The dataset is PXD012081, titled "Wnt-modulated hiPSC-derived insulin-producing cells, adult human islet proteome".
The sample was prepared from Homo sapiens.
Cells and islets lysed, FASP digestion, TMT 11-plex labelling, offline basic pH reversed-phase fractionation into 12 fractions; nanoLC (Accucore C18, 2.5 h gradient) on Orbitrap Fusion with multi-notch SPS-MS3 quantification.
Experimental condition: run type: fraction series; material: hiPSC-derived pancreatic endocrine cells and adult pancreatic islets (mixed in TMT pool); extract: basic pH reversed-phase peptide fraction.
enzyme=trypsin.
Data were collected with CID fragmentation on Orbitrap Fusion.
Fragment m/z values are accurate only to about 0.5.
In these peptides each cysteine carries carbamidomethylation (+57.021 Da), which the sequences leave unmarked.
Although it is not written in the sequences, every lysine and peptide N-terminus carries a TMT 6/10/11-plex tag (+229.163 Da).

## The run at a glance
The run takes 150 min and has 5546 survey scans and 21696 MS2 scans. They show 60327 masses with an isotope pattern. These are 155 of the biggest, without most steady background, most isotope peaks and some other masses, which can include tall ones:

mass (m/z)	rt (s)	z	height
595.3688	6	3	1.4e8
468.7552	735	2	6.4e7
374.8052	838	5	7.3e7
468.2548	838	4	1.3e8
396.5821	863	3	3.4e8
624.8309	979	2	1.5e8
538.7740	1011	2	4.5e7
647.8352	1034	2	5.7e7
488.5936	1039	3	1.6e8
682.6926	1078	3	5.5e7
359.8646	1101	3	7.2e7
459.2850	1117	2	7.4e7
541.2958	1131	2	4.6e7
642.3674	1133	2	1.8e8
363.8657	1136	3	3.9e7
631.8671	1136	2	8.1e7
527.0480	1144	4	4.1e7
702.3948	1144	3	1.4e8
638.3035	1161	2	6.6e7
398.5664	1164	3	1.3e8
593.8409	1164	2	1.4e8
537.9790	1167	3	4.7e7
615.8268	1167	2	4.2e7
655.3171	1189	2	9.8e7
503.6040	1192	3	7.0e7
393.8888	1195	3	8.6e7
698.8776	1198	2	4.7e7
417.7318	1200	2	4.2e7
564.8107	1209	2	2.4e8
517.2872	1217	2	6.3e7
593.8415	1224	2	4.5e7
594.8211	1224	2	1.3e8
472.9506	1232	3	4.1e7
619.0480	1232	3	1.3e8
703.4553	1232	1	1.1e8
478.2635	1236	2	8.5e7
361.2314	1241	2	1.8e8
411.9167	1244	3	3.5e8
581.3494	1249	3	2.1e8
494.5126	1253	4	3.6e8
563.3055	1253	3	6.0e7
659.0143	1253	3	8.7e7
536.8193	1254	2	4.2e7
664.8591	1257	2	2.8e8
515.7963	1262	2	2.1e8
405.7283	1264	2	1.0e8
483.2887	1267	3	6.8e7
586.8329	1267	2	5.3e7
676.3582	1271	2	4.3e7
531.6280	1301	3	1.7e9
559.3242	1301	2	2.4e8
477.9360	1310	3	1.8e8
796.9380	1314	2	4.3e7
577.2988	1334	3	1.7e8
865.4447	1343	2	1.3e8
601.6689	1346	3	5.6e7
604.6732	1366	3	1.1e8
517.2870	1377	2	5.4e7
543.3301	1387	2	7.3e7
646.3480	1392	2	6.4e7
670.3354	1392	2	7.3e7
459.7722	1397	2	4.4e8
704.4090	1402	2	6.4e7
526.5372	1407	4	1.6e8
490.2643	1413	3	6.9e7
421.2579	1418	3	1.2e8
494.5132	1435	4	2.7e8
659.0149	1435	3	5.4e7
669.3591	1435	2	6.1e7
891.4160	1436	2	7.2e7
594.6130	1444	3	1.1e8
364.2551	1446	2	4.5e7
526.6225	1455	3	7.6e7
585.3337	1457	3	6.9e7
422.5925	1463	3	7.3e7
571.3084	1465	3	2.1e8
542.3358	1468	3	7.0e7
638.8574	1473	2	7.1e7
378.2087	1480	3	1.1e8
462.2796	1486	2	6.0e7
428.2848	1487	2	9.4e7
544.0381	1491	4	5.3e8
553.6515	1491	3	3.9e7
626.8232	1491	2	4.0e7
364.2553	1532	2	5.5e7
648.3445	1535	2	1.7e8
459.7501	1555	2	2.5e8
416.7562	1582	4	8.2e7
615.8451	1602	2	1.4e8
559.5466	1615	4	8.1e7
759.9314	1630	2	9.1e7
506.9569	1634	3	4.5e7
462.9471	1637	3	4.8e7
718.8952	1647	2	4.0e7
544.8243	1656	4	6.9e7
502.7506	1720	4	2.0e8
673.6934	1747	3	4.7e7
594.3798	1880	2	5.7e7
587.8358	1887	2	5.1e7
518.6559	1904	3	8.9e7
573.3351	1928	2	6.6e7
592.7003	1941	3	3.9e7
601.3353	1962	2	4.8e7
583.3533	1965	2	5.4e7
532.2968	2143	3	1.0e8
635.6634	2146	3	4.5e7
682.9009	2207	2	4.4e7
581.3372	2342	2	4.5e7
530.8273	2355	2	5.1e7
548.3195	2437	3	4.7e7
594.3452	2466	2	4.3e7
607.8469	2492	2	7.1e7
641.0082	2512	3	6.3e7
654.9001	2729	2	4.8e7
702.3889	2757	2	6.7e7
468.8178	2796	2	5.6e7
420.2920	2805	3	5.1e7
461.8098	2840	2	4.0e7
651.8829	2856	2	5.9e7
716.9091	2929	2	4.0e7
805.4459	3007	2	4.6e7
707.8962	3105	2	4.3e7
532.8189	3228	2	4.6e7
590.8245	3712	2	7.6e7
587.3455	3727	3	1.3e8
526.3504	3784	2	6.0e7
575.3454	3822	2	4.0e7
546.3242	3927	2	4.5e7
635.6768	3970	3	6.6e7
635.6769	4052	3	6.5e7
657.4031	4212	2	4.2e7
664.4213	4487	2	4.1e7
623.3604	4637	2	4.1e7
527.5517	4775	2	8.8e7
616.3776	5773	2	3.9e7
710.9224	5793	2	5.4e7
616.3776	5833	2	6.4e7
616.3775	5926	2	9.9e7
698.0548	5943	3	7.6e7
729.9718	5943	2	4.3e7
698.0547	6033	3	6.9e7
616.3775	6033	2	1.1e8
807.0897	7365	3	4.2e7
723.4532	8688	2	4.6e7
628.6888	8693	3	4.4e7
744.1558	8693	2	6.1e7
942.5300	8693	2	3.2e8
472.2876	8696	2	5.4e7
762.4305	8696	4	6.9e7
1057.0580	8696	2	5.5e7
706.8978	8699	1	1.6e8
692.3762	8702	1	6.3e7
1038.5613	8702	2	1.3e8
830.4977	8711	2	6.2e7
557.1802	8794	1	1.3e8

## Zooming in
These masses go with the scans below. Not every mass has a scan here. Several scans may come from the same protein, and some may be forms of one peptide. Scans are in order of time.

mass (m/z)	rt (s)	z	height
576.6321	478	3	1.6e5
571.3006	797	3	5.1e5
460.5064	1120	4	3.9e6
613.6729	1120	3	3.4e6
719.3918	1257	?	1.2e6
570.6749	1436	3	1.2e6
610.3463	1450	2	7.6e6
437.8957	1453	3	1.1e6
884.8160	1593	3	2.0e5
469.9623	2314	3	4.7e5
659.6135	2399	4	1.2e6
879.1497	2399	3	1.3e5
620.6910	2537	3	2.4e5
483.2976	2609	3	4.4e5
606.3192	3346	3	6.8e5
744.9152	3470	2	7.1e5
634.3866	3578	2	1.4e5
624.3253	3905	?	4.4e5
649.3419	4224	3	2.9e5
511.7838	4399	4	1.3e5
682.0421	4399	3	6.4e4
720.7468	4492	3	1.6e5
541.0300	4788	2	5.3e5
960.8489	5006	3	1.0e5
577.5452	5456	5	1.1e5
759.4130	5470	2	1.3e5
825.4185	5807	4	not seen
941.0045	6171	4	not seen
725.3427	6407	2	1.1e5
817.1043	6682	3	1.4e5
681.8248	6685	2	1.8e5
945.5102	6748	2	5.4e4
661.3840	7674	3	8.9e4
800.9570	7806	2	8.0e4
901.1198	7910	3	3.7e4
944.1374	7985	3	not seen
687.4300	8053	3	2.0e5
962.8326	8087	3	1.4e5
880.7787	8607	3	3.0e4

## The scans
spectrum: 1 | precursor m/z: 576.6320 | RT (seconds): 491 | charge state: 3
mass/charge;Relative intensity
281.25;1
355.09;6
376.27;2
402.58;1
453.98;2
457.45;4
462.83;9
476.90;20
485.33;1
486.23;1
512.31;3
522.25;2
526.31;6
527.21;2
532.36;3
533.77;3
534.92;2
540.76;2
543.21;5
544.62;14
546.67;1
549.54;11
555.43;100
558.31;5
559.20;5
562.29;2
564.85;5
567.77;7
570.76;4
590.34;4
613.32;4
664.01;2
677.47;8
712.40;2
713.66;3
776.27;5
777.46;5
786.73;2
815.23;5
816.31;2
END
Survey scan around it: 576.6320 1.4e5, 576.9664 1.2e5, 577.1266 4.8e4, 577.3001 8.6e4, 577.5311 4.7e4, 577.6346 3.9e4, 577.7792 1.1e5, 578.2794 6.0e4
Matches:
1. ANATGGGGHVQM[Oxidation]VQR (confidence 99%)
Fragment annotation:
549.54 → y4
677.47 → y5
776.27 → y6
457.45 → y7²⁺
526.31 → b10²⁺
590.34 → b11²⁺
664.01 → b12²⁺
476.90 → b9²⁺ or y14³⁺

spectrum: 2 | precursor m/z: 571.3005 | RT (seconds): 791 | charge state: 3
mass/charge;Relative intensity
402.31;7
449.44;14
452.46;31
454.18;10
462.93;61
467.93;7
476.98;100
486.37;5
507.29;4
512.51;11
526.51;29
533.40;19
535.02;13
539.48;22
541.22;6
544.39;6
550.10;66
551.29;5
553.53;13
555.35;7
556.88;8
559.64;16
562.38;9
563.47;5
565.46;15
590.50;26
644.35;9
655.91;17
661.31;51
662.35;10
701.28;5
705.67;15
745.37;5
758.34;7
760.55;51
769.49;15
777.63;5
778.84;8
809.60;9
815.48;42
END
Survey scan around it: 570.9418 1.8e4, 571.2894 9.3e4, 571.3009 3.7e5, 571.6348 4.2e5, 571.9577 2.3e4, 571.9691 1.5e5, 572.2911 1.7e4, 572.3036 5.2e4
Relative to scan 1, this peptide measures about 15.99 Da lighter. Recurring here: that scan's b10²⁺ and b11²⁺. Shifted by that mass, divided by the ion's charge: scan 1's b12²⁺ to 655.91, y4 to 533.40, y5 to 661.31, y6 to 760.55, y7²⁺ to 449.44.
Matches:
1. ANATGGGGHVQMVQR (confidence 99%)
Fragment annotation:
402.31 → y3
533.40 → y4
661.31 → y5
760.55 → y6
449.44 → y7²⁺
535.02 → y10²⁺
486.37 → b3
701.28 → b6
758.34 → b7
815.48 → b8
476.98 → b9²⁺
526.51 → b10²⁺
590.50 → b11²⁺
655.91 → b12²⁺
705.67 → b13²⁺
769.49 → b14²⁺
644.35 → b5 or y5-NH3
565.46 → precursor-H2O³⁺
662.35 → y5 13C

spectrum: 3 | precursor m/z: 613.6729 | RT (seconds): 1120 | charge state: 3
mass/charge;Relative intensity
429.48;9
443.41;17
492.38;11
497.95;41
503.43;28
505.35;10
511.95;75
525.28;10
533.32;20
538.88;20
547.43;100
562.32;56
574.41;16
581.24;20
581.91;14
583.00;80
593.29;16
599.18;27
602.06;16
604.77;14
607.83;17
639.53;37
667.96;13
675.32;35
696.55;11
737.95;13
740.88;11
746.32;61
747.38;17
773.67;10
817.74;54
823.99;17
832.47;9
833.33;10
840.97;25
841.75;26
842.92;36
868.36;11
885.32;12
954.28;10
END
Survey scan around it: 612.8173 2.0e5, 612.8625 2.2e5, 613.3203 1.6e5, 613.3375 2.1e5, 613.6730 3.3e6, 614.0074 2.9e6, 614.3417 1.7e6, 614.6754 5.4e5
Matches:
1. ERELQHAALGGTATR (confidence 99%)
Fragment annotation:
505.35 → y5
562.32 → y6
675.32 → y7
746.32 → y8
740.88 → y14²⁺
885.32 → b5
443.41 → b5²⁺
511.95 → b6²⁺
547.43 → b7²⁺
583.00 → b8²⁺
639.53 → b9²⁺
667.96 → b10²⁺
696.55 → b11²⁺
833.33 → b14²⁺
868.36 → b5-NH3
607.83 → precursor-H2O³⁺
747.38 → y8 13C

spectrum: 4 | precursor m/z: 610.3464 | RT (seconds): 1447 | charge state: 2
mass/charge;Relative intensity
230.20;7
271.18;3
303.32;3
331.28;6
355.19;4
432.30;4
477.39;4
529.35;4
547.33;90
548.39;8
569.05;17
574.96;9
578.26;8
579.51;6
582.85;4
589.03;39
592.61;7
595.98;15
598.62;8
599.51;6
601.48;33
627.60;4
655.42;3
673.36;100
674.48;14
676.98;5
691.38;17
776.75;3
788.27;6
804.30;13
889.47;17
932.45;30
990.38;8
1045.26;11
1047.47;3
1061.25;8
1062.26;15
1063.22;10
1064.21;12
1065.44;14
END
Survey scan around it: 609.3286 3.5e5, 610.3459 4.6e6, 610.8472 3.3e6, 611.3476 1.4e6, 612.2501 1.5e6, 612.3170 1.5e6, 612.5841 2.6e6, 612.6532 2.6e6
Matches:
1. TTDGSLQIR (confidence 99%)
Fragment annotation:
673.36 → y6
788.27 → y7
889.47 → y8
331.28 → b1
432.30 → b2
547.33 → b3
691.38 → b5
804.30 → b6
932.45 → b7
271.18 → y2-NH3
655.42 → y6-H2O
303.32 → a1
601.48 → precursor-H2O²⁺
548.39 → b3 13C
674.48 → y6 13C

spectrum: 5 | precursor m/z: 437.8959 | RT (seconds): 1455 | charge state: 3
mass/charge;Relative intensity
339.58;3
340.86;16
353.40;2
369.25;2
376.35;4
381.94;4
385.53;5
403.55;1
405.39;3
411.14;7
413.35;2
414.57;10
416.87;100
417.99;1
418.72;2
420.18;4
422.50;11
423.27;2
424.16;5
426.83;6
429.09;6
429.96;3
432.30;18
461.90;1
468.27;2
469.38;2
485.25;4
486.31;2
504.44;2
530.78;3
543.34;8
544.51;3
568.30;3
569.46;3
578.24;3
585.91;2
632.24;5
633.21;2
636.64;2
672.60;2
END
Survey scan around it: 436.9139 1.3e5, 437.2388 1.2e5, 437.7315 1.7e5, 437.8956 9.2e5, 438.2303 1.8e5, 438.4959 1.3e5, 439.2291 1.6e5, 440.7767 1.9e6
Matches:
1. AIEHM[Oxidation]FYR (confidence 98%)
Fragment annotation:
485.25 → y3
632.24 → y4
543.34 → b3
340.86 → b4²⁺
414.57 → b5²⁺
432.30 → precursor-H2O³⁺
544.51 → b3 13C
633.21 → y4 13C

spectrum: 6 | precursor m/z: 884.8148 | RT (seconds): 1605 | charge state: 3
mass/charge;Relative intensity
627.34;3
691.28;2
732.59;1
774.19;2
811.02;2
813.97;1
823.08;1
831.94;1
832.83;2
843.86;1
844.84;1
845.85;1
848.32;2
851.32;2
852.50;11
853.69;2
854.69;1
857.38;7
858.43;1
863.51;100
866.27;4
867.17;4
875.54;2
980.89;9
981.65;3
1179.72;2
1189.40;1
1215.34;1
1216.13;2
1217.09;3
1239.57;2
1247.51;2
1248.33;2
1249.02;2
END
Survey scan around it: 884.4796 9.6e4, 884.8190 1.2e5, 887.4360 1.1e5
Matches:
1. SKEEQEKVEADM[Oxidation]IQQR picked at isotope +1 (confidence 55%)
Fragment annotation:
774.19 → b7²⁺

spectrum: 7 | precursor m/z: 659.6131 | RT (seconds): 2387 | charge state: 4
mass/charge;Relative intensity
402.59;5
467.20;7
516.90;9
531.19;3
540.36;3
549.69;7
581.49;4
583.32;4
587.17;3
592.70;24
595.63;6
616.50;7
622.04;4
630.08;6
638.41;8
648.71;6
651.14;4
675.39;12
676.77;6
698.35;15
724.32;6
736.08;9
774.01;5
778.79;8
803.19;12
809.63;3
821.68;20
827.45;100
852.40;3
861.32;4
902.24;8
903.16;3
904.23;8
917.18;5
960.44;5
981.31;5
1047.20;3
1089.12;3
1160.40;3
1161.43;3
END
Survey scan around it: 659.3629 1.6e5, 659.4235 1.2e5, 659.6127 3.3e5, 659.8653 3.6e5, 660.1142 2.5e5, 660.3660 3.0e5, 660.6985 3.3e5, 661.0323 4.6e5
Matches:
1. SKEEQEKVEADMIQQR (confidence 99%)
Fragment annotation:
675.39 → y5
861.32 → y7
852.40 → y12²⁺
917.18 → y13²⁺
1160.40 → y15²⁺
592.70 → b9³⁺
698.35 → b12³⁺
736.08 → b13³⁺
778.79 → b14³⁺

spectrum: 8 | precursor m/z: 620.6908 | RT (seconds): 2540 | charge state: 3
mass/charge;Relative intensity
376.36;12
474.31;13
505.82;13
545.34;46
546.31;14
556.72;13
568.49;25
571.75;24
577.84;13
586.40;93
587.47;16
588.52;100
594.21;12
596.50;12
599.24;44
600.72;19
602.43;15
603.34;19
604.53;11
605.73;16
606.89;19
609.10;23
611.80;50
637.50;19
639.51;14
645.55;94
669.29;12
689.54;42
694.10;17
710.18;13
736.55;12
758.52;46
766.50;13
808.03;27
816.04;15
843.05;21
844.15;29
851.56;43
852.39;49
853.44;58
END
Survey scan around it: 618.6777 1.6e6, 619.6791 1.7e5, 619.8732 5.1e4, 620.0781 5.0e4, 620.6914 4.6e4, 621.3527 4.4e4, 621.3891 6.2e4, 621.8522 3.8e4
Matches:
1. ENTDNIKLEVAR (confidence 99%)
Fragment annotation:
474.31 → y4
586.40 → y8²⁺
689.54 → b4
637.50 → b7²⁺
694.10 → b8²⁺
758.52 → b9²⁺
808.03 → b10²⁺

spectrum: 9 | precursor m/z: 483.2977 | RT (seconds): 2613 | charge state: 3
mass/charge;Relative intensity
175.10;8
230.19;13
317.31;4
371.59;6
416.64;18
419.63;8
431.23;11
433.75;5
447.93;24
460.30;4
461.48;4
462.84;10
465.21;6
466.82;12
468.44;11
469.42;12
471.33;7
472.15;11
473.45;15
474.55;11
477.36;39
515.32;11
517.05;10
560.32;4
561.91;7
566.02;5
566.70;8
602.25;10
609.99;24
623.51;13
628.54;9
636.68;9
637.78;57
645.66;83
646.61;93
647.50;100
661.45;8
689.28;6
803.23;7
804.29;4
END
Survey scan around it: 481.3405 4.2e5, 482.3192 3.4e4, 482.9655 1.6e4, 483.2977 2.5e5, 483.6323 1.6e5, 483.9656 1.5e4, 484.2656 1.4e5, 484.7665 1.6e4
Matches:
1. SVWSNLKR (confidence 95%)
Fragment annotation:
175.10 → y1
645.66 → y3
517.05 → y6²⁺
566.70 → y7²⁺
317.31 → b1
637.78 → b7²⁺
628.54 → y3-NH3 or b7-H2O²⁺
477.36 → precursor-H2O³⁺

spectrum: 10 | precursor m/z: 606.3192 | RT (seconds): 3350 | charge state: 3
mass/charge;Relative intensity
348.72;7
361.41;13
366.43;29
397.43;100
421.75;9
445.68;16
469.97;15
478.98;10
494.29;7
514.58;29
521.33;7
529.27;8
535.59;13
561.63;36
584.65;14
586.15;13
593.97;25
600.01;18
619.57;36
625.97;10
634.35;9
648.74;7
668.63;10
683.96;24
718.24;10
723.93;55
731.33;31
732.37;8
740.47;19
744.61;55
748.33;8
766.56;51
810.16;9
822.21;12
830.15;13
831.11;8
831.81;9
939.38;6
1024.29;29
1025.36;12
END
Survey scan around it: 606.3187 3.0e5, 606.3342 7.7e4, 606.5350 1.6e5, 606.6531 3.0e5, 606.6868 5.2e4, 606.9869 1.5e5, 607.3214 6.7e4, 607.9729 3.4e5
Matches:
1. YREDYIEPALYR (confidence 99%)
Fragment annotation:
619.57 → y5
748.33 → y6
397.43 → b4²⁺
478.98 → b5²⁺
535.59 → b6²⁺
600.01 → b7²⁺
648.74 → b8²⁺
683.96 → b9²⁺
740.47 → b10²⁺
822.21 → b11²⁺
625.97 → y10-H2O²⁺
939.38 → b5-NH3
521.33 → a2
731.33 → b10-H2O²⁺ or y6-NH3

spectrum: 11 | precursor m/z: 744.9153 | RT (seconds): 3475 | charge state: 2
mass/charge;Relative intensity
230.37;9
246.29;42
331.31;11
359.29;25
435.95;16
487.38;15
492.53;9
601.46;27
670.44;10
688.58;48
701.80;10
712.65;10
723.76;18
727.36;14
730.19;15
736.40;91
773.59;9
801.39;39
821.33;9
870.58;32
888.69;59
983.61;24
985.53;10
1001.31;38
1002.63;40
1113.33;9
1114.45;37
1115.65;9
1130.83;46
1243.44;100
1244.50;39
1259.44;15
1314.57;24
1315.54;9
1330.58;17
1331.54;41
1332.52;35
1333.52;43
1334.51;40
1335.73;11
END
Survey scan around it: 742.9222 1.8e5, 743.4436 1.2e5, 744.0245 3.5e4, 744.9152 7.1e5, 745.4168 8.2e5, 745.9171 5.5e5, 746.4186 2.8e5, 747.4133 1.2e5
Matches:
1. EQNSLSLLEAR (confidence 99%)
Fragment annotation:
246.29 → y2
688.58 → y6
888.69 → y8
1002.63 → y9
1130.83 → y10
359.29 → b1
487.38 → b2
1314.57 → b10
435.95 → y8-H2O²⁺
985.53 → y9-NH3
870.58 → b6-H2O
983.61 → b7-H2O
331.31 → a1
773.59 → a5
601.46 → y5 or b3
670.44 → b4-H2O or y6-H2O
801.39 → y7 or b5
736.40 → precursor-H2O²⁺
1315.54 → b10 13C

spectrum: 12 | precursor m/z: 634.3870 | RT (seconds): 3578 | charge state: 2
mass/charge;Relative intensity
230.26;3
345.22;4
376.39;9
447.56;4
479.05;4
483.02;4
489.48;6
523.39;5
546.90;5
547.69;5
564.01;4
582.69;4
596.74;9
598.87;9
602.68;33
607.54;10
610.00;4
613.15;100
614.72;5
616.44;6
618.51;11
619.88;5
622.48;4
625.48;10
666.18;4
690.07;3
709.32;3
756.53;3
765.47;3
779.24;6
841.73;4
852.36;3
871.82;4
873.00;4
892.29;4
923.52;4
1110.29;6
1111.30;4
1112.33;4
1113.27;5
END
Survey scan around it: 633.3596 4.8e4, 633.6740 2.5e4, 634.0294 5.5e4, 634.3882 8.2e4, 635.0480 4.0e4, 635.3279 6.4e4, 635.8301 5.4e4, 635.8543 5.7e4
Matches:
1. DASYLLK (confidence 99%)
Fragment annotation:
376.39 → y1
489.48 → y2
602.68 → y3
765.47 → y4
923.52 → y6
345.22 → b1
625.48 → precursor-H2O²⁺

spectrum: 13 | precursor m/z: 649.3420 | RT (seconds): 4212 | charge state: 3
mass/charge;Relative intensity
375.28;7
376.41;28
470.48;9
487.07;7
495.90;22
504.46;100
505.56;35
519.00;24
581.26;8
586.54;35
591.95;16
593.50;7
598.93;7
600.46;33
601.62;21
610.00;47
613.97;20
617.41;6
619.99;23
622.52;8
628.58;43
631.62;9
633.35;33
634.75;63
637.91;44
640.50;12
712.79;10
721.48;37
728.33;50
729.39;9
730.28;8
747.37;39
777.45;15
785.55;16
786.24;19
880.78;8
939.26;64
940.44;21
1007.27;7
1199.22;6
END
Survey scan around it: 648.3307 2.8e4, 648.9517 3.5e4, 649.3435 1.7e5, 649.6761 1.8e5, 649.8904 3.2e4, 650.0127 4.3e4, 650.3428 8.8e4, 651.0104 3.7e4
Matches:
1. TSYFPNPYNQEK (confidence 99%)
Fragment annotation:
376.41 → y1
633.35 → y3
747.37 → y4
1007.27 → y6
504.46 → y6²⁺
610.00 → y8²⁺
581.26 → b3
728.33 → b4
939.26 → b6
470.48 → b6²⁺
519.00 → b7²⁺
600.46 → b8²⁺
721.48 → b10²⁺
786.24 → b11²⁺
712.79 → b10-H2O²⁺ or b10-NH3²⁺
729.39 → b4 13C
940.44 → b6 13C

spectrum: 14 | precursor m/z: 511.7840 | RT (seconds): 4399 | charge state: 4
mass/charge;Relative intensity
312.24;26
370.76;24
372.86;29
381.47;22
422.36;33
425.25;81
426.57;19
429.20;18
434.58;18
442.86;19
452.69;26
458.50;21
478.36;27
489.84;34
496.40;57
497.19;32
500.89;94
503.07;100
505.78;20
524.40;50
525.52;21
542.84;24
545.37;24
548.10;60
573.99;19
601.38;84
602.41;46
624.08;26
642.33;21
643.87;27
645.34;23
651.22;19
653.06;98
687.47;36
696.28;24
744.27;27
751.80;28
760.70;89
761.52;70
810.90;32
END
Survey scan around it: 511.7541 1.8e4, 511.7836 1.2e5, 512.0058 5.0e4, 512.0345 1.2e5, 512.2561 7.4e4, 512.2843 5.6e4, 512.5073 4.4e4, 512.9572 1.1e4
Matches:
1. FRLDNTLGGTSEVIHR (confidence 99%)
Fragment annotation:
312.24 → y2
425.25 → y3
524.40 → y4
370.76 → y6²⁺
478.36 → y9²⁺
642.33 → y12²⁺
381.47 → b4²⁺
545.37 → b7²⁺
573.99 → b8²⁺
653.06 → b10²⁺
696.28 → b11²⁺
810.90 → b13²⁺
643.87 → b10-H2O²⁺
525.52 → y4 13C

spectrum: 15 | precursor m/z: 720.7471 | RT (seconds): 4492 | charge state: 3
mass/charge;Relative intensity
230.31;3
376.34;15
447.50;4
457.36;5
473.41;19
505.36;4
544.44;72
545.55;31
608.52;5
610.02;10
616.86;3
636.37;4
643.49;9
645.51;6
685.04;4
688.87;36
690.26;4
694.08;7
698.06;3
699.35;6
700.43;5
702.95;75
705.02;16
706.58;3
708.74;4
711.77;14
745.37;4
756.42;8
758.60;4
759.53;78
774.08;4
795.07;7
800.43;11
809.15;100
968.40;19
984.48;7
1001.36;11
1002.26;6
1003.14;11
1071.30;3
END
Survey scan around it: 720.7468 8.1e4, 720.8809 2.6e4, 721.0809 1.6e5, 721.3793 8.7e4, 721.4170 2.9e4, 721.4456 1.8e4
Matches:
1. WKNSDEADLVPAK (confidence 99%)
Fragment annotation:
376.34 → y1
447.50 → y2
544.44 → y3
643.49 → y4
610.02 → b6²⁺
645.51 → b7²⁺
702.95 → b8²⁺
759.53 → b9²⁺
809.15 → b10²⁺
636.37 → b7-H2O²⁺
545.55 → y3 13C

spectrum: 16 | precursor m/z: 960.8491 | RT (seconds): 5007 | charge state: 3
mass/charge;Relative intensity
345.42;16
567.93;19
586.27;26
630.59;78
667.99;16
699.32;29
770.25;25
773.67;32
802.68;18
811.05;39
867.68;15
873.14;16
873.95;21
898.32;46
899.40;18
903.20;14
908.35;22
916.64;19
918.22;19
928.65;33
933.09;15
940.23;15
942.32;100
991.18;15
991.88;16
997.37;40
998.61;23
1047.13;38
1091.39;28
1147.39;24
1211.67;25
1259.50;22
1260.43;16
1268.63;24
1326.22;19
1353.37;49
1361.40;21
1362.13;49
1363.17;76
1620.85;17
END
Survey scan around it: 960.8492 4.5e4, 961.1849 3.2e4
Matches:
1. DLGALAQVHAENGDIVEEEQKR picked at isotope +1 (confidence 98%)
Fragment annotation:
918.22 → y5
1047.13 → y6
1259.50 → y8
630.59 → y8²⁺
773.67 → y11²⁺
873.14 → y13²⁺
942.32 → y14²⁺
991.88 → y15²⁺
1091.39 → y17²⁺
1147.39 → y18²⁺
1211.67 → y20²⁺
1268.63 → y21²⁺
586.27 → b4
699.32 → b5
770.25 → b6
898.32 → b7
997.37 → b8
567.93 → b9²⁺
667.99 → b11²⁺
1620.85 → b14
811.05 → b14²⁺
867.68 → b15²⁺
916.64 → b16²⁺
1353.37 → b21²⁺
908.35 → b16-NH3²⁺ or b16-H2O²⁺
899.40 → b7 13C
1260.43 → y8 13C

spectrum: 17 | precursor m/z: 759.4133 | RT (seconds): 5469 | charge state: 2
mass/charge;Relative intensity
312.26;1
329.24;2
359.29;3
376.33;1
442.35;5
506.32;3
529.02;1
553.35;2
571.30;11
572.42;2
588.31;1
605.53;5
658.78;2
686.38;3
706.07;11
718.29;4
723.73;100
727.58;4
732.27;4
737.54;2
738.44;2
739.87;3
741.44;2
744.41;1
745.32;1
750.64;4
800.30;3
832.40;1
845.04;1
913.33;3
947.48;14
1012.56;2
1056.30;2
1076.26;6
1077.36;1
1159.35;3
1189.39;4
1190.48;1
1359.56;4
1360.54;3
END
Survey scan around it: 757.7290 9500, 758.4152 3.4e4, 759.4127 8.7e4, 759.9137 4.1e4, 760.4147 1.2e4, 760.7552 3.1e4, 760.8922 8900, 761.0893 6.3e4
Matches:
1. EFVLNDELPGR (confidence 99%)
Fragment annotation:
329.24 → y3
442.35 → y4
571.30 → y5
686.38 → y6
800.30 → y7
913.33 → y8
1012.56 → y9
359.29 → b1
506.32 → b2
605.53 → b3
718.29 → b4
832.40 → b5
947.48 → b6
572.42 → y5 13C

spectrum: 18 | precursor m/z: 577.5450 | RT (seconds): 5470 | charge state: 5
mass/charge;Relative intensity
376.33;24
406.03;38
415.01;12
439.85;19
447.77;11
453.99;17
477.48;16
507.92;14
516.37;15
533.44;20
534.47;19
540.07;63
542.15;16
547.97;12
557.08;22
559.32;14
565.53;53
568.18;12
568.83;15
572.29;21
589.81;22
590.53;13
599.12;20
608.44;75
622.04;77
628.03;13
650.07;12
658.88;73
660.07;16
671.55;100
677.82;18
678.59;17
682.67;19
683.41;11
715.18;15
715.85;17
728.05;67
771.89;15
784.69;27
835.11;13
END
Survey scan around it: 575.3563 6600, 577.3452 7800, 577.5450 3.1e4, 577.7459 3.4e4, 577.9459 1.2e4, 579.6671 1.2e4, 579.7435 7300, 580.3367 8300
Matches: no reliable match

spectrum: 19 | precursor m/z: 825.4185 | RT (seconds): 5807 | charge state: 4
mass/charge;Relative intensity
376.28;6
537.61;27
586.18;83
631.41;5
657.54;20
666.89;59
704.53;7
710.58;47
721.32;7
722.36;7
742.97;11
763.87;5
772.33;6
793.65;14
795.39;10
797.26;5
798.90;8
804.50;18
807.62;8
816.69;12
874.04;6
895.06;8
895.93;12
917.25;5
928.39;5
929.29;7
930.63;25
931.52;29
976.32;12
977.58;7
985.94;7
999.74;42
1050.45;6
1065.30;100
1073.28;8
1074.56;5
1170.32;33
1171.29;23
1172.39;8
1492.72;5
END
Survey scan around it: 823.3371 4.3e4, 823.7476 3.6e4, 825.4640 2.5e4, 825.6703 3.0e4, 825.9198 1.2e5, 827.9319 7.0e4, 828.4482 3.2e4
Matches:
1. TEEPASDKGSEAEAHMPPPFTPYVPR (confidence 90%)
Fragment annotation:
976.32 → y8
1073.28 → y9
537.61 → y9²⁺
1170.32 → y10
586.18 → y10²⁺
795.39 → b11²⁺
895.93 → b13²⁺
930.63 → b14²⁺
999.74 → b15²⁺
666.89 → b15³⁺
1065.30 → b16²⁺
710.58 → b16³⁺
807.62 → b19³⁺
1171.29 → y10 13C

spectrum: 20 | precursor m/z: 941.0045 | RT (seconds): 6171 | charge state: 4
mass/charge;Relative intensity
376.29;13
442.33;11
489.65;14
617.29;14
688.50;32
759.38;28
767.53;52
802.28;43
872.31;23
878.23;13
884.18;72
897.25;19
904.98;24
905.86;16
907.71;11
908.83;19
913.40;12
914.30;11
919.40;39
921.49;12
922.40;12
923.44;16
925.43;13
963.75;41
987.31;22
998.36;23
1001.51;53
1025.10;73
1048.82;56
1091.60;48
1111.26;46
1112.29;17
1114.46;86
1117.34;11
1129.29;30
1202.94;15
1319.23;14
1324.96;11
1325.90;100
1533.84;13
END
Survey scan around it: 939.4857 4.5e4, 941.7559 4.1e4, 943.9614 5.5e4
Matches:
1. EGEEQPVLPEETESSKPGPSAHDLAAQLK (confidence 90%)
Fragment annotation:
376.29 → y1
617.29 → y3
688.50 → y4
759.38 → y5
872.31 → y6
1533.84 → y13
767.53 → y13²⁺
1325.90 → y21²⁺
884.18 → y21³⁺
802.28 → b5
998.36 → b7
1111.26 → b8
1114.46 → b16²⁺
1319.23 → b21²⁺
925.43 → b22³⁺
963.75 → b23³⁺
1001.51 → b24³⁺
1025.10 → b25³⁺
1048.82 → b26³⁺
1091.60 → b27³⁺
987.31 → y7 or y24³⁺
1112.29 → b8 13C

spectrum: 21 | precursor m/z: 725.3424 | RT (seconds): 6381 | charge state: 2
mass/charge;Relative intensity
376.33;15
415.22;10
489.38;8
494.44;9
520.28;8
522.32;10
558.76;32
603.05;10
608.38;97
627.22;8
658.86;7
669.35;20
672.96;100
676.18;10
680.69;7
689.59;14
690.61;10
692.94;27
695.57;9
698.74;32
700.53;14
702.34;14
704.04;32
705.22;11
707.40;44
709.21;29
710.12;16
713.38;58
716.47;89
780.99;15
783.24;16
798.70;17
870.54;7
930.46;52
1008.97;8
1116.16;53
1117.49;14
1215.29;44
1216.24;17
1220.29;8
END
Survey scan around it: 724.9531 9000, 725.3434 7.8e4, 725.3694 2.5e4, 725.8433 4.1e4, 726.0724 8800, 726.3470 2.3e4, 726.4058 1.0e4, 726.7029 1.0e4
Matches:
1. EYFGGFGEVES (confidence 99%)
Fragment annotation:
520.28 → y5
780.99 → y8
522.32 → b2
669.35 → b3
783.24 → b5
930.46 → b6
1116.16 → b8
1215.29 → b9
716.47 → precursor-H2O²⁺
1216.24 → b9 13C

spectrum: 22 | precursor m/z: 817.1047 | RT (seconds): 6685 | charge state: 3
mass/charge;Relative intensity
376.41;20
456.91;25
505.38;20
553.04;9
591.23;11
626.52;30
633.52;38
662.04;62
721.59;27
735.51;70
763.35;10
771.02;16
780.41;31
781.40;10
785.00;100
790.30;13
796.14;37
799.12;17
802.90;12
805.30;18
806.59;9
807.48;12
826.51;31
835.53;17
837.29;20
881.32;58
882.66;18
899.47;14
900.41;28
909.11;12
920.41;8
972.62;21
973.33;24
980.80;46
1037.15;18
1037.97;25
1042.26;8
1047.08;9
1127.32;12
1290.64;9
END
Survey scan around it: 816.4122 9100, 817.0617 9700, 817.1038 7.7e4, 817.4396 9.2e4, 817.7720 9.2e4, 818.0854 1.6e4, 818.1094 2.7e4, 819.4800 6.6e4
Matches:
1. HVQDQPLGM[Oxidation]AFVTFQEK (confidence 99%)
Fragment annotation:
376.41 → y1
505.38 → y2
633.52 → y3
780.41 → y4
881.32 → y5
980.80 → y6
1042.26 → y16²⁺
837.29 → b5
553.04 → b8²⁺
626.52 → b9²⁺
662.04 → b10²⁺
735.51 → b11²⁺
785.00 → b12²⁺
835.53 → b13²⁺
909.11 → b14²⁺
973.33 → b15²⁺
1037.97 → b16²⁺
826.51 → b13-H2O²⁺
781.40 → y4 13C

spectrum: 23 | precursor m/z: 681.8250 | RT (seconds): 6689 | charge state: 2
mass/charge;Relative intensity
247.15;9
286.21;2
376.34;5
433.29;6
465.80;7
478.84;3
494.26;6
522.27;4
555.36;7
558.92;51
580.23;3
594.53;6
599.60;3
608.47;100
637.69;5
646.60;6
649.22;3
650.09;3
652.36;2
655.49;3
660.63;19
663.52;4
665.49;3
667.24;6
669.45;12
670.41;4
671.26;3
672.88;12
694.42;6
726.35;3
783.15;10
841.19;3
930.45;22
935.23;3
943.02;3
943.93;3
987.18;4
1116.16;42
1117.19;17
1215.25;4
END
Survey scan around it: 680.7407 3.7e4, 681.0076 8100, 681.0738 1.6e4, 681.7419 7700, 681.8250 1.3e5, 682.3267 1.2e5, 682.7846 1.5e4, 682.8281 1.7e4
Against scan 21, this peptide measures about 87.03 Da lighter. The peaks in common include scan 21's b2, b3, b5 and b6. Moved by the same mass: scan 21's y5 to 433.29 (y4 here), y8 to 694.42 (y7 here).
Matches:
1. EYFGGFGEVE (confidence 99%)
Fragment annotation:
247.15 → y2
376.34 → y3
433.29 → y4
580.23 → y5
694.42 → y7
522.27 → b2
669.45 → b3
726.35 → b4
783.15 → b5
930.45 → b6
494.26 → a2
672.88 → precursor-H2O²⁺
670.41 → b3 13C

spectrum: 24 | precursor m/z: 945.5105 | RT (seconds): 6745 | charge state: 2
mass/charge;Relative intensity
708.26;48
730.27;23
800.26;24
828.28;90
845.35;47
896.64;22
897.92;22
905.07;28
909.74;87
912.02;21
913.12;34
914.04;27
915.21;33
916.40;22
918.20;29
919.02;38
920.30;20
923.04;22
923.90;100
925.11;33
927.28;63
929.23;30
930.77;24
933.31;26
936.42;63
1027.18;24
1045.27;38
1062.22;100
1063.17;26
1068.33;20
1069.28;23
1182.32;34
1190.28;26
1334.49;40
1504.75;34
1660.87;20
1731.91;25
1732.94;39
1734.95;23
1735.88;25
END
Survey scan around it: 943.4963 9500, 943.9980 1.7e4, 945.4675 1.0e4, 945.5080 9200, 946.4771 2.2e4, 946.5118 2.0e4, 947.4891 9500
Matches:
1. GVGLGSGAPGSLPCYLR (confidence 90%)
Fragment annotation:
708.26 → y5
1062.22 → y9
1190.28 → y11
1334.49 → y13
1504.75 → y15
828.28 → b8
1069.28 → b11
1182.32 → b12
800.26 → a8
936.42 → precursor-H2O²⁺
1063.17 → y9 13C

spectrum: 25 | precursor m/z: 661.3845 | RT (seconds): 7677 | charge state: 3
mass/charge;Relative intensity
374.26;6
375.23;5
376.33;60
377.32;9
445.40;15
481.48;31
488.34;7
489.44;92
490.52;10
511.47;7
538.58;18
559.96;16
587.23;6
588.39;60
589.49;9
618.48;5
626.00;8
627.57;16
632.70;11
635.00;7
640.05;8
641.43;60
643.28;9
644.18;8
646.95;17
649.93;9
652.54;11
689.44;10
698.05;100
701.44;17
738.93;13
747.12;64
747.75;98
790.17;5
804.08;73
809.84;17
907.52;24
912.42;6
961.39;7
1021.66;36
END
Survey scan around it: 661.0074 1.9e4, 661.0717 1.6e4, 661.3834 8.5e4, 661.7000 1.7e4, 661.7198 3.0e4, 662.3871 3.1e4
Matches:
1. YANETVNPYLVIK (confidence 99%)
Fragment annotation:
376.33 → y1
489.44 → y2
588.39 → y3
701.44 → y4
481.48 → y6²⁺
538.58 → y7²⁺
907.52 → b6
1021.66 → b7
511.47 → b7²⁺
559.96 → b8²⁺
641.43 → b9²⁺
698.05 → b10²⁺
747.75 → b11²⁺
804.08 → b12²⁺
445.40 → b6-H2O²⁺
377.32 → y1 13C
490.52 → y2 13C
589.49 → y3 13C

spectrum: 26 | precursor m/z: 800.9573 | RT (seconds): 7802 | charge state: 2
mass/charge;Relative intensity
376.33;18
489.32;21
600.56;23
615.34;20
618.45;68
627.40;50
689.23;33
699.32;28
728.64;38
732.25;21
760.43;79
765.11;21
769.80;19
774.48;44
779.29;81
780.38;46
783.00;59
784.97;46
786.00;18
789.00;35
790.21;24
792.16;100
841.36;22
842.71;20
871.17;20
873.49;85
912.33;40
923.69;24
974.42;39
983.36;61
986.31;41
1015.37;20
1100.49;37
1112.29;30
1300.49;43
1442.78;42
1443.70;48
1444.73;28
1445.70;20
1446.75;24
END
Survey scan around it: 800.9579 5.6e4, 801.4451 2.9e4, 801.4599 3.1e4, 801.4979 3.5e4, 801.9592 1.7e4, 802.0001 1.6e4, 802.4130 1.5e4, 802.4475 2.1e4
Matches:
1. AGMEAALLNVNLR (confidence 99%)
Fragment annotation:
615.34 → y5
841.36 → y7
912.33 → y8
983.36 → y9
1112.29 → y10
1300.49 → y12
489.32 → b3
618.45 → b4
689.23 → b5
760.43 → b6
873.49 → b7
986.31 → b8
1100.49 → b9
732.25 → a6
792.16 → precursor-H2O²⁺

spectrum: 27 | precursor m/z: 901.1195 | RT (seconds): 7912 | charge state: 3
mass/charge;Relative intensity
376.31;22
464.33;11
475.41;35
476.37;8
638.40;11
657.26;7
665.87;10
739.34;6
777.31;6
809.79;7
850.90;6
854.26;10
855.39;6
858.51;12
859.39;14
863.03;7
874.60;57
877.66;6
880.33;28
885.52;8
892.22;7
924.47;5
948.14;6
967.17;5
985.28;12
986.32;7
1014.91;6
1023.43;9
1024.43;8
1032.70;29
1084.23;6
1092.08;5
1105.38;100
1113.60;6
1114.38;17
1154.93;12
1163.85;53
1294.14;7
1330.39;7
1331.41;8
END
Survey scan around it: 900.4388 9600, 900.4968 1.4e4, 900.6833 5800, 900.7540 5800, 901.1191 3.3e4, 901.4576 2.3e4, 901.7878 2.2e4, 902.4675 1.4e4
Matches:
1. YAPSENGPN[Deamidated]GISAEVMDTYVK (confidence 55%)
2. YAPSEN[Deamidated]GPNGISAEVMDTYVK (confidence 35%)
Fragment annotation (first sequence):
376.31 → y1
475.41 → y2
638.40 → y3
739.34 → y4
854.26 → y5
985.28 → y6
877.66 → y14²⁺
464.33 → b2
777.31 → b5
665.87 → b11²⁺
859.39 → b15²⁺
924.47 → b16²⁺
1032.70 → b18²⁺
1114.38 → b19²⁺
1163.85 → b20²⁺
1023.43 → b18-H2O²⁺
1105.38 → b19-H2O²⁺
1154.93 → y20²⁺ or b20-H2O²⁺
476.37 → y2 13C
855.39 → y5 13C
986.32 → y6 13C

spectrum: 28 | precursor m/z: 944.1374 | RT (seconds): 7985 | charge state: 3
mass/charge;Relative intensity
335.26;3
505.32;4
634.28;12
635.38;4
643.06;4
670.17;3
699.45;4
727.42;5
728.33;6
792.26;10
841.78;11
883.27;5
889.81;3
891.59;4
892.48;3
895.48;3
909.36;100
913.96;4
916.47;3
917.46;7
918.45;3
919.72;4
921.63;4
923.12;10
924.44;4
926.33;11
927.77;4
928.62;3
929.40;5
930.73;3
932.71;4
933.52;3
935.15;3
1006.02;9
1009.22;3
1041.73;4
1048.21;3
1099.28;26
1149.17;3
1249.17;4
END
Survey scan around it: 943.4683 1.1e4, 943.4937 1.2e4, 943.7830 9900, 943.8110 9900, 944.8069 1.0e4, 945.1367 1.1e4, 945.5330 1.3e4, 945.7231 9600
Matches:
1. KFCDQFLGQVTLDADPSDCR (confidence 99%)
Fragment annotation:
335.26 → y2
634.28 → y5
935.15 → y8
505.32 → b4²⁺
643.06 → b6²⁺
699.45 → b7²⁺
792.26 → b9²⁺
841.78 → b10²⁺
1006.02 → b13²⁺
1041.73 → b14²⁺
1099.28 → b15²⁺
635.38 → y5 13C

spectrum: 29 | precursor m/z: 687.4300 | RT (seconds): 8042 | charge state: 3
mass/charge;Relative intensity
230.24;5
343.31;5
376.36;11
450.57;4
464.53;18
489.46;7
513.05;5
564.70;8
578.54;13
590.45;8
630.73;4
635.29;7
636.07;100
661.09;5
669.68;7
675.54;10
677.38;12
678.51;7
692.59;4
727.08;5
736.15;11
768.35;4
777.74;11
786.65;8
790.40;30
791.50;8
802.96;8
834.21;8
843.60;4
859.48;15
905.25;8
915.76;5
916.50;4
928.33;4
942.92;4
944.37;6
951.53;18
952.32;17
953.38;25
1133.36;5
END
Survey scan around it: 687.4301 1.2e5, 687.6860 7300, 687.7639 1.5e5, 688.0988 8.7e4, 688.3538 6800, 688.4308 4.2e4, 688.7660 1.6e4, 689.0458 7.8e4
Matches:
1. IIKNPMDLSTIK (confidence 99%)
Fragment annotation:
376.36 → y1
489.46 → y2
590.45 → y3
677.38 → y4
790.40 → y5
802.96 → y10²⁺
859.48 → y11²⁺
343.31 → b1
464.53 → b4²⁺
513.05 → b5²⁺
578.54 → b6²⁺
636.07 → b7²⁺
692.59 → b8²⁺
736.15 → b9²⁺
786.65 → b10²⁺
727.08 → b9-H2O²⁺
777.74 → b10-H2O²⁺
791.50 → y5 13C

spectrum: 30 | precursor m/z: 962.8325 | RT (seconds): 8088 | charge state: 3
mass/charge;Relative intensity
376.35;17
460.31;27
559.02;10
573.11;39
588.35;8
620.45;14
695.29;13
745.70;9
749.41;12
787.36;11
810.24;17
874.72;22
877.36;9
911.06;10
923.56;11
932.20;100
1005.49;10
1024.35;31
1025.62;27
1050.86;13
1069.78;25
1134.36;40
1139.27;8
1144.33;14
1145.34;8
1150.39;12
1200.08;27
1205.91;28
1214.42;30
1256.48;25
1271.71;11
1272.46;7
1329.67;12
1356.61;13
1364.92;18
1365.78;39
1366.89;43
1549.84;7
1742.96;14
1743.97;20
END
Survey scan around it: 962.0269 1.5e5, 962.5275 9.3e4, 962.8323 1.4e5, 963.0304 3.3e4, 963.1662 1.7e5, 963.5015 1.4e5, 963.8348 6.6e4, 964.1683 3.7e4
Matches:
1. DDQGAAKPFTEEDFQEMIK (confidence 99%)
Fragment annotation:
376.35 → y1
620.45 → y3
749.41 → y4
1742.96 → y12
1050.86 → y13²⁺
1150.39 → y16²⁺
1214.42 → y17²⁺
1271.71 → y18²⁺
460.31 → b2
588.35 → b3
787.36 → b6
573.11 → b7²⁺
745.70 → b10²⁺
810.24 → b11²⁺
874.72 → b12²⁺
932.20 → b13²⁺
1005.49 → b14²⁺
1069.78 → b15²⁺
1134.36 → b16²⁺
1256.48 → b18²⁺

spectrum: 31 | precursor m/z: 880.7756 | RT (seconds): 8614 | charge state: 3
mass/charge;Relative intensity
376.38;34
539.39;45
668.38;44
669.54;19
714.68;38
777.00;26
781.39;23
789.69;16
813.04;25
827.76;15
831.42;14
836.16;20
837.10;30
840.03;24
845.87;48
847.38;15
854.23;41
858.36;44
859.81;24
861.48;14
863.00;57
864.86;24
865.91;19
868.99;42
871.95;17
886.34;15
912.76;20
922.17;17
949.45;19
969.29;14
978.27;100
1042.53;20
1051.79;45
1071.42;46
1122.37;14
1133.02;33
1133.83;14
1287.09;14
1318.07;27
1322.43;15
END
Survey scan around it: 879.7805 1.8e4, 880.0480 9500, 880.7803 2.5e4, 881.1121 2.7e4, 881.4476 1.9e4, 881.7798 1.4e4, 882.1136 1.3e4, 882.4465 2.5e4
Matches:
1. EM[Oxidation]DPVTQLYTM[Oxidation]TSTLEYK (confidence 80%)
Fragment annotation:
376.38 → y1
539.39 → y2
668.38 → y3
781.39 → y4
912.76 → y13²⁺
1322.43 → b9
1051.79 → b16²⁺
1133.02 → b17²⁺
777.00 → b11-H2O²⁺
978.27 → b15-H2O²⁺
1042.53 → b16-H2O²⁺
669.54 → y3 13C

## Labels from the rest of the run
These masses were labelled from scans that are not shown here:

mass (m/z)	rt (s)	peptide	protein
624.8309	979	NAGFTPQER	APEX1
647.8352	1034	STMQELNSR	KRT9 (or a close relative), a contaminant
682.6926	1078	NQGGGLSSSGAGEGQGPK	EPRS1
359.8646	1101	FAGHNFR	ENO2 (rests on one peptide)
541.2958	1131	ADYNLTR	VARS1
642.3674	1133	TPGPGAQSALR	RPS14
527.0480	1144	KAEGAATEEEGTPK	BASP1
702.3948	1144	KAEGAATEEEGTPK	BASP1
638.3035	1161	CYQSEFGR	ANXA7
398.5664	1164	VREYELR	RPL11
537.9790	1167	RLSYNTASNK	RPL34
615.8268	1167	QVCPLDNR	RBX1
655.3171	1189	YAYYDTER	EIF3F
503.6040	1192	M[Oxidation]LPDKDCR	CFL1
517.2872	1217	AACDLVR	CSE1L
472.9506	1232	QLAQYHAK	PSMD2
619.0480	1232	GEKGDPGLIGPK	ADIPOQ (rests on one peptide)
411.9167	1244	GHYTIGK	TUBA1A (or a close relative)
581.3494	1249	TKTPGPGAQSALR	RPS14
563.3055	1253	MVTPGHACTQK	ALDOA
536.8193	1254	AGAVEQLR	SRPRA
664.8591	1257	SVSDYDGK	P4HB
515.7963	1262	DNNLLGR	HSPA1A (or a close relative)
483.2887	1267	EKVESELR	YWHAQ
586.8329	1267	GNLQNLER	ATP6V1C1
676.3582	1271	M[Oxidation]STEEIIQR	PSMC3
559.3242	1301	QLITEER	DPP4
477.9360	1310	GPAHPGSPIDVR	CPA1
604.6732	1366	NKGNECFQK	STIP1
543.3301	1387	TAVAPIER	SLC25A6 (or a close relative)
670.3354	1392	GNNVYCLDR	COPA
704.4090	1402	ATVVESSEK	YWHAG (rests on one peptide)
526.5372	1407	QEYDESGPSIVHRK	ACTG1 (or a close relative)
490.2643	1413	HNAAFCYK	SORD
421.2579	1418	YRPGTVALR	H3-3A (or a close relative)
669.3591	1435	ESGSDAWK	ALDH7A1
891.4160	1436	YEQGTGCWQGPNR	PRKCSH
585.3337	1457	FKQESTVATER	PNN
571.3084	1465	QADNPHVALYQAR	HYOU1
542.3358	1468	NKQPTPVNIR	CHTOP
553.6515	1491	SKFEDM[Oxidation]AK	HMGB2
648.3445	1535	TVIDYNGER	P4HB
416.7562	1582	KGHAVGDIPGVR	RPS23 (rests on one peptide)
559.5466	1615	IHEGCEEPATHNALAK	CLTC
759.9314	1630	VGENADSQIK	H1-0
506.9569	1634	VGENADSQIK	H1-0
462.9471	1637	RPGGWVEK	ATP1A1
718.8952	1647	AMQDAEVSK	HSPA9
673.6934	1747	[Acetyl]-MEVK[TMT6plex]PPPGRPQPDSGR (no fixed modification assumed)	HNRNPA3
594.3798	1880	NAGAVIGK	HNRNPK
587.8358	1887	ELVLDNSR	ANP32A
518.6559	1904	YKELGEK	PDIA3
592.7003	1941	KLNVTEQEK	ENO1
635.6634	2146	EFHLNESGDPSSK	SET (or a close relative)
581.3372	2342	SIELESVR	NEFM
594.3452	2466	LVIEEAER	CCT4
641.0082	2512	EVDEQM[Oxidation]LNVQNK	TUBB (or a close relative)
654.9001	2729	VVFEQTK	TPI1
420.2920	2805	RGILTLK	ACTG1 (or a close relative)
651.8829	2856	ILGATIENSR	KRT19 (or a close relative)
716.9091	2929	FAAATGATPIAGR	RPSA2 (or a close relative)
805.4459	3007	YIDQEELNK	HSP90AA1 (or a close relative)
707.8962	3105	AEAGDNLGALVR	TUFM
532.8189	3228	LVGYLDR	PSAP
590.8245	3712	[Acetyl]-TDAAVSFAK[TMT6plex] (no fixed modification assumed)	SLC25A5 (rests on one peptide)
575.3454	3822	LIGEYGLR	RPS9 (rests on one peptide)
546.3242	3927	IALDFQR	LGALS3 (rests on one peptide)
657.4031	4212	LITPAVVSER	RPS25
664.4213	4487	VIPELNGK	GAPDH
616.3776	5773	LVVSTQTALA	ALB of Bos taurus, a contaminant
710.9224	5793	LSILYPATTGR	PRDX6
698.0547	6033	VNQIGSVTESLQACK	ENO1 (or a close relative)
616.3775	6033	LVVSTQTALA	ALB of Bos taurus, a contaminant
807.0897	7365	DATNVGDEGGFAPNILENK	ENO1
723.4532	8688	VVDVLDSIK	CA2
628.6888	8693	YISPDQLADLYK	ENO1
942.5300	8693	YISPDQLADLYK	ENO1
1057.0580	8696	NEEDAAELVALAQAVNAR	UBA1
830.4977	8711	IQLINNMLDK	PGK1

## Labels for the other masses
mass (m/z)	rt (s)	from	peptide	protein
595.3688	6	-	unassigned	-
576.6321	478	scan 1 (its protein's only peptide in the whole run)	ANATGGGGHVQM[Oxidation]VQR	ALOX5 (rests on one peptide)
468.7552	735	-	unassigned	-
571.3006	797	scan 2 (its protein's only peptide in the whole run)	ANATGGGGHVQMVQR	ALOX5 (rests on one peptide)
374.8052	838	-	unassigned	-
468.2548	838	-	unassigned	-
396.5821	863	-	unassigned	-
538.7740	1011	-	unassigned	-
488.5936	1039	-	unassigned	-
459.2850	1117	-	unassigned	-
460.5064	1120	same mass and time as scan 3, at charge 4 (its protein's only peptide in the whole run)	ERELQHAALGGTATR	SCAMP3 (rests on one peptide)
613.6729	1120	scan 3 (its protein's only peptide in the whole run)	ERELQHAALGGTATR	SCAMP3 (rests on one peptide)
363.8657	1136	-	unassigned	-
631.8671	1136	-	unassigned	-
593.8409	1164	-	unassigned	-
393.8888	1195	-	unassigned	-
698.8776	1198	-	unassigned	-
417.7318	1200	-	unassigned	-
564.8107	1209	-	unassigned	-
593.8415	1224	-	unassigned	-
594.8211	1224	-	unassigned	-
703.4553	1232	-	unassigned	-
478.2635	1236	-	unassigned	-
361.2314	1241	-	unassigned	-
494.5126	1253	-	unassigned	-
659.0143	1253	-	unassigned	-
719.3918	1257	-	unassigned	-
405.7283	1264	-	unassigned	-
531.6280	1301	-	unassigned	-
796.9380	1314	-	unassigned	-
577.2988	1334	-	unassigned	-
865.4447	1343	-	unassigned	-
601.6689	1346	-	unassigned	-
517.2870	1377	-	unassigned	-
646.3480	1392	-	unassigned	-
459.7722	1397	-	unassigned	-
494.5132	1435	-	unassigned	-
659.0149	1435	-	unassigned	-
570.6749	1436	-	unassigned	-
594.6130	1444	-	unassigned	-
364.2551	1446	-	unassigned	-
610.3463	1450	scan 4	TTDGSLQIR	FMR1
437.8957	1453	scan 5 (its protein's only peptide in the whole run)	AIEHM[Oxidation]FYR	WASHC4 (rests on one peptide)
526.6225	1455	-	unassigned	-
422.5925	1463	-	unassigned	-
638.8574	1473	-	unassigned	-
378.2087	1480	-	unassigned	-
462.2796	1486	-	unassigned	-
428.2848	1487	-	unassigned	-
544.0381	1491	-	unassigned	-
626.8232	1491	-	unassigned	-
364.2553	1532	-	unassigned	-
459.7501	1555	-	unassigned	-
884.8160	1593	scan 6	SKEEQEKVEADM[Oxidation]IQQR picked at isotope +1 (uncertain)	MRPS5, if the peptide is right
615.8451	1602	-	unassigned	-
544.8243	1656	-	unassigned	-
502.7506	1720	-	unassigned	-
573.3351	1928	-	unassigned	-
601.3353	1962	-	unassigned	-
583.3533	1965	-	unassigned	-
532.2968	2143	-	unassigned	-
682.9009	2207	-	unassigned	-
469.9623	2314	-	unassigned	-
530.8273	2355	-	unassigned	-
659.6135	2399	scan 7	SKEEQEKVEADMIQQR	MRPS5
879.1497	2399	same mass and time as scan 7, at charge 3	SKEEQEKVEADMIQQR	MRPS5
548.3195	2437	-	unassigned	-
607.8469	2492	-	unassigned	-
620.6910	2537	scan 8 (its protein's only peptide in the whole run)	ENTDNIKLEVAR	ADGRL3 (rests on one peptide)
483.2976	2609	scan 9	SVWSNLKR	MRPS5
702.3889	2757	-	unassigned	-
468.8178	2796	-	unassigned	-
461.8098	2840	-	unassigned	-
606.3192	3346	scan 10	YREDYIEPALYR	KDM4A
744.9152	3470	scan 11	EQNSLSLLEAR	PNISR
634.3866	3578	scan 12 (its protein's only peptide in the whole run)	DASYLLK	ZNF865 (rests on one peptide)
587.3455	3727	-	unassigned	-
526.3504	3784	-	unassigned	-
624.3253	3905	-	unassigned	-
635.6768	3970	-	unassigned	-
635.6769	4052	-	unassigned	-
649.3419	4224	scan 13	TSYFPNPYNQEK	SCG2
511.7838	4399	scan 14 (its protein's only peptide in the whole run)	FRLDNTLGGTSEVIHR	SIN3A (rests on one peptide)
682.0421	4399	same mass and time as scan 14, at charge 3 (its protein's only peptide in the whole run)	FRLDNTLGGTSEVIHR	SIN3A (rests on one peptide)
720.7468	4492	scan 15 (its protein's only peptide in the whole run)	WKNSDEADLVPAK	CBX1 (rests on one peptide)
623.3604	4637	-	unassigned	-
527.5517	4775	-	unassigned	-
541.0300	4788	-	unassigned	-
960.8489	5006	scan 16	DLGALAQVHAENGDIVEEEQKR picked at isotope +1	DPYSL4
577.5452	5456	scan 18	unassigned	-
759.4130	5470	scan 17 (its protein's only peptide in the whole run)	EFVLNDELPGR	FMO1 (rests on one peptide)
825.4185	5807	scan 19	TEEPASDKGSEAEAHMPPPFTPYVPR	TMEM63A
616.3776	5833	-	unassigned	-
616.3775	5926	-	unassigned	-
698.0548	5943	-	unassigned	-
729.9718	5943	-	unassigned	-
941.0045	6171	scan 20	EGEEQPVLPEETESSKPGPSAHDLAAQLK	UBR5
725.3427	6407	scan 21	EYFGGFGEVES	HNRNPD (or a close relative)
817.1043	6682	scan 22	HVQDQPLGM[Oxidation]AFVTFQEK	TMEM63A
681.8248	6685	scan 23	EYFGGFGEVE	HNRNPD (or a close relative)
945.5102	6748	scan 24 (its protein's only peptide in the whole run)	GVGLGSGAPGSLPCYLR	PAQR4 (rests on one peptide)
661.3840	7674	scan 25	YANETVNPYLVIK	CAPN6
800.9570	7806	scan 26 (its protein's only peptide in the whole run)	AGMEAALLNVNLR	SLC27A1 (rests on one peptide)
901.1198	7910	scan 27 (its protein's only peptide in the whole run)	YAPSENGPN[Deamidated]GISAEVMDTYVK (site uncertain)	PIK3C3 (rests on one peptide)
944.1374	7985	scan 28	KFCDQFLGQVTLDADPSDCR	CAPN6
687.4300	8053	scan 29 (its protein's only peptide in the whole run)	IIKNPMDLSTIK	TRIM24 (rests on one peptide)
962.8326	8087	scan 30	DDQGAAKPFTEEDFQEMIK	MPP7
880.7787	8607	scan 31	EM[Oxidation]DPVTQLYTM[Oxidation]TSTLEYK (uncertain)	ALCAM, if the peptide is right
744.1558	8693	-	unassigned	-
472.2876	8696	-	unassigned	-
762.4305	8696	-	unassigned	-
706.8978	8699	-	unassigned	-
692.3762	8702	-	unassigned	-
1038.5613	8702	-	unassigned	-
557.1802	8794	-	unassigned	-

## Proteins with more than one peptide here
- Scans 7 and 9: 2 peptides of Small ribosomal subunit protein uS5m (MRPS5, P82675). These scans cover residues 161-176 and 420-427 of its 430 residues. Scan 6 may belong here too.
- Scans 19 and 22: 2 peptides of Mechanosensitive cation channel TMEM63A (TMEM63A, O94886). These scans cover residues 341-357 and 730-755 of its 807 residues.
- Scans 21 and 23: 2 peptides of Isoform 2 of Heterogeneous nuclear ribonucleoprotein D0 (HNRNPD, Q14103-2). These scans cover residues 181-191 of its 336 residues. Each could also come from a close relative.
- Scans 25 and 28: 2 peptides of Calpain-6 (CAPN6, Q9Y6Q1). These scans cover residues 532-544 and 587-606 of its 641 residues.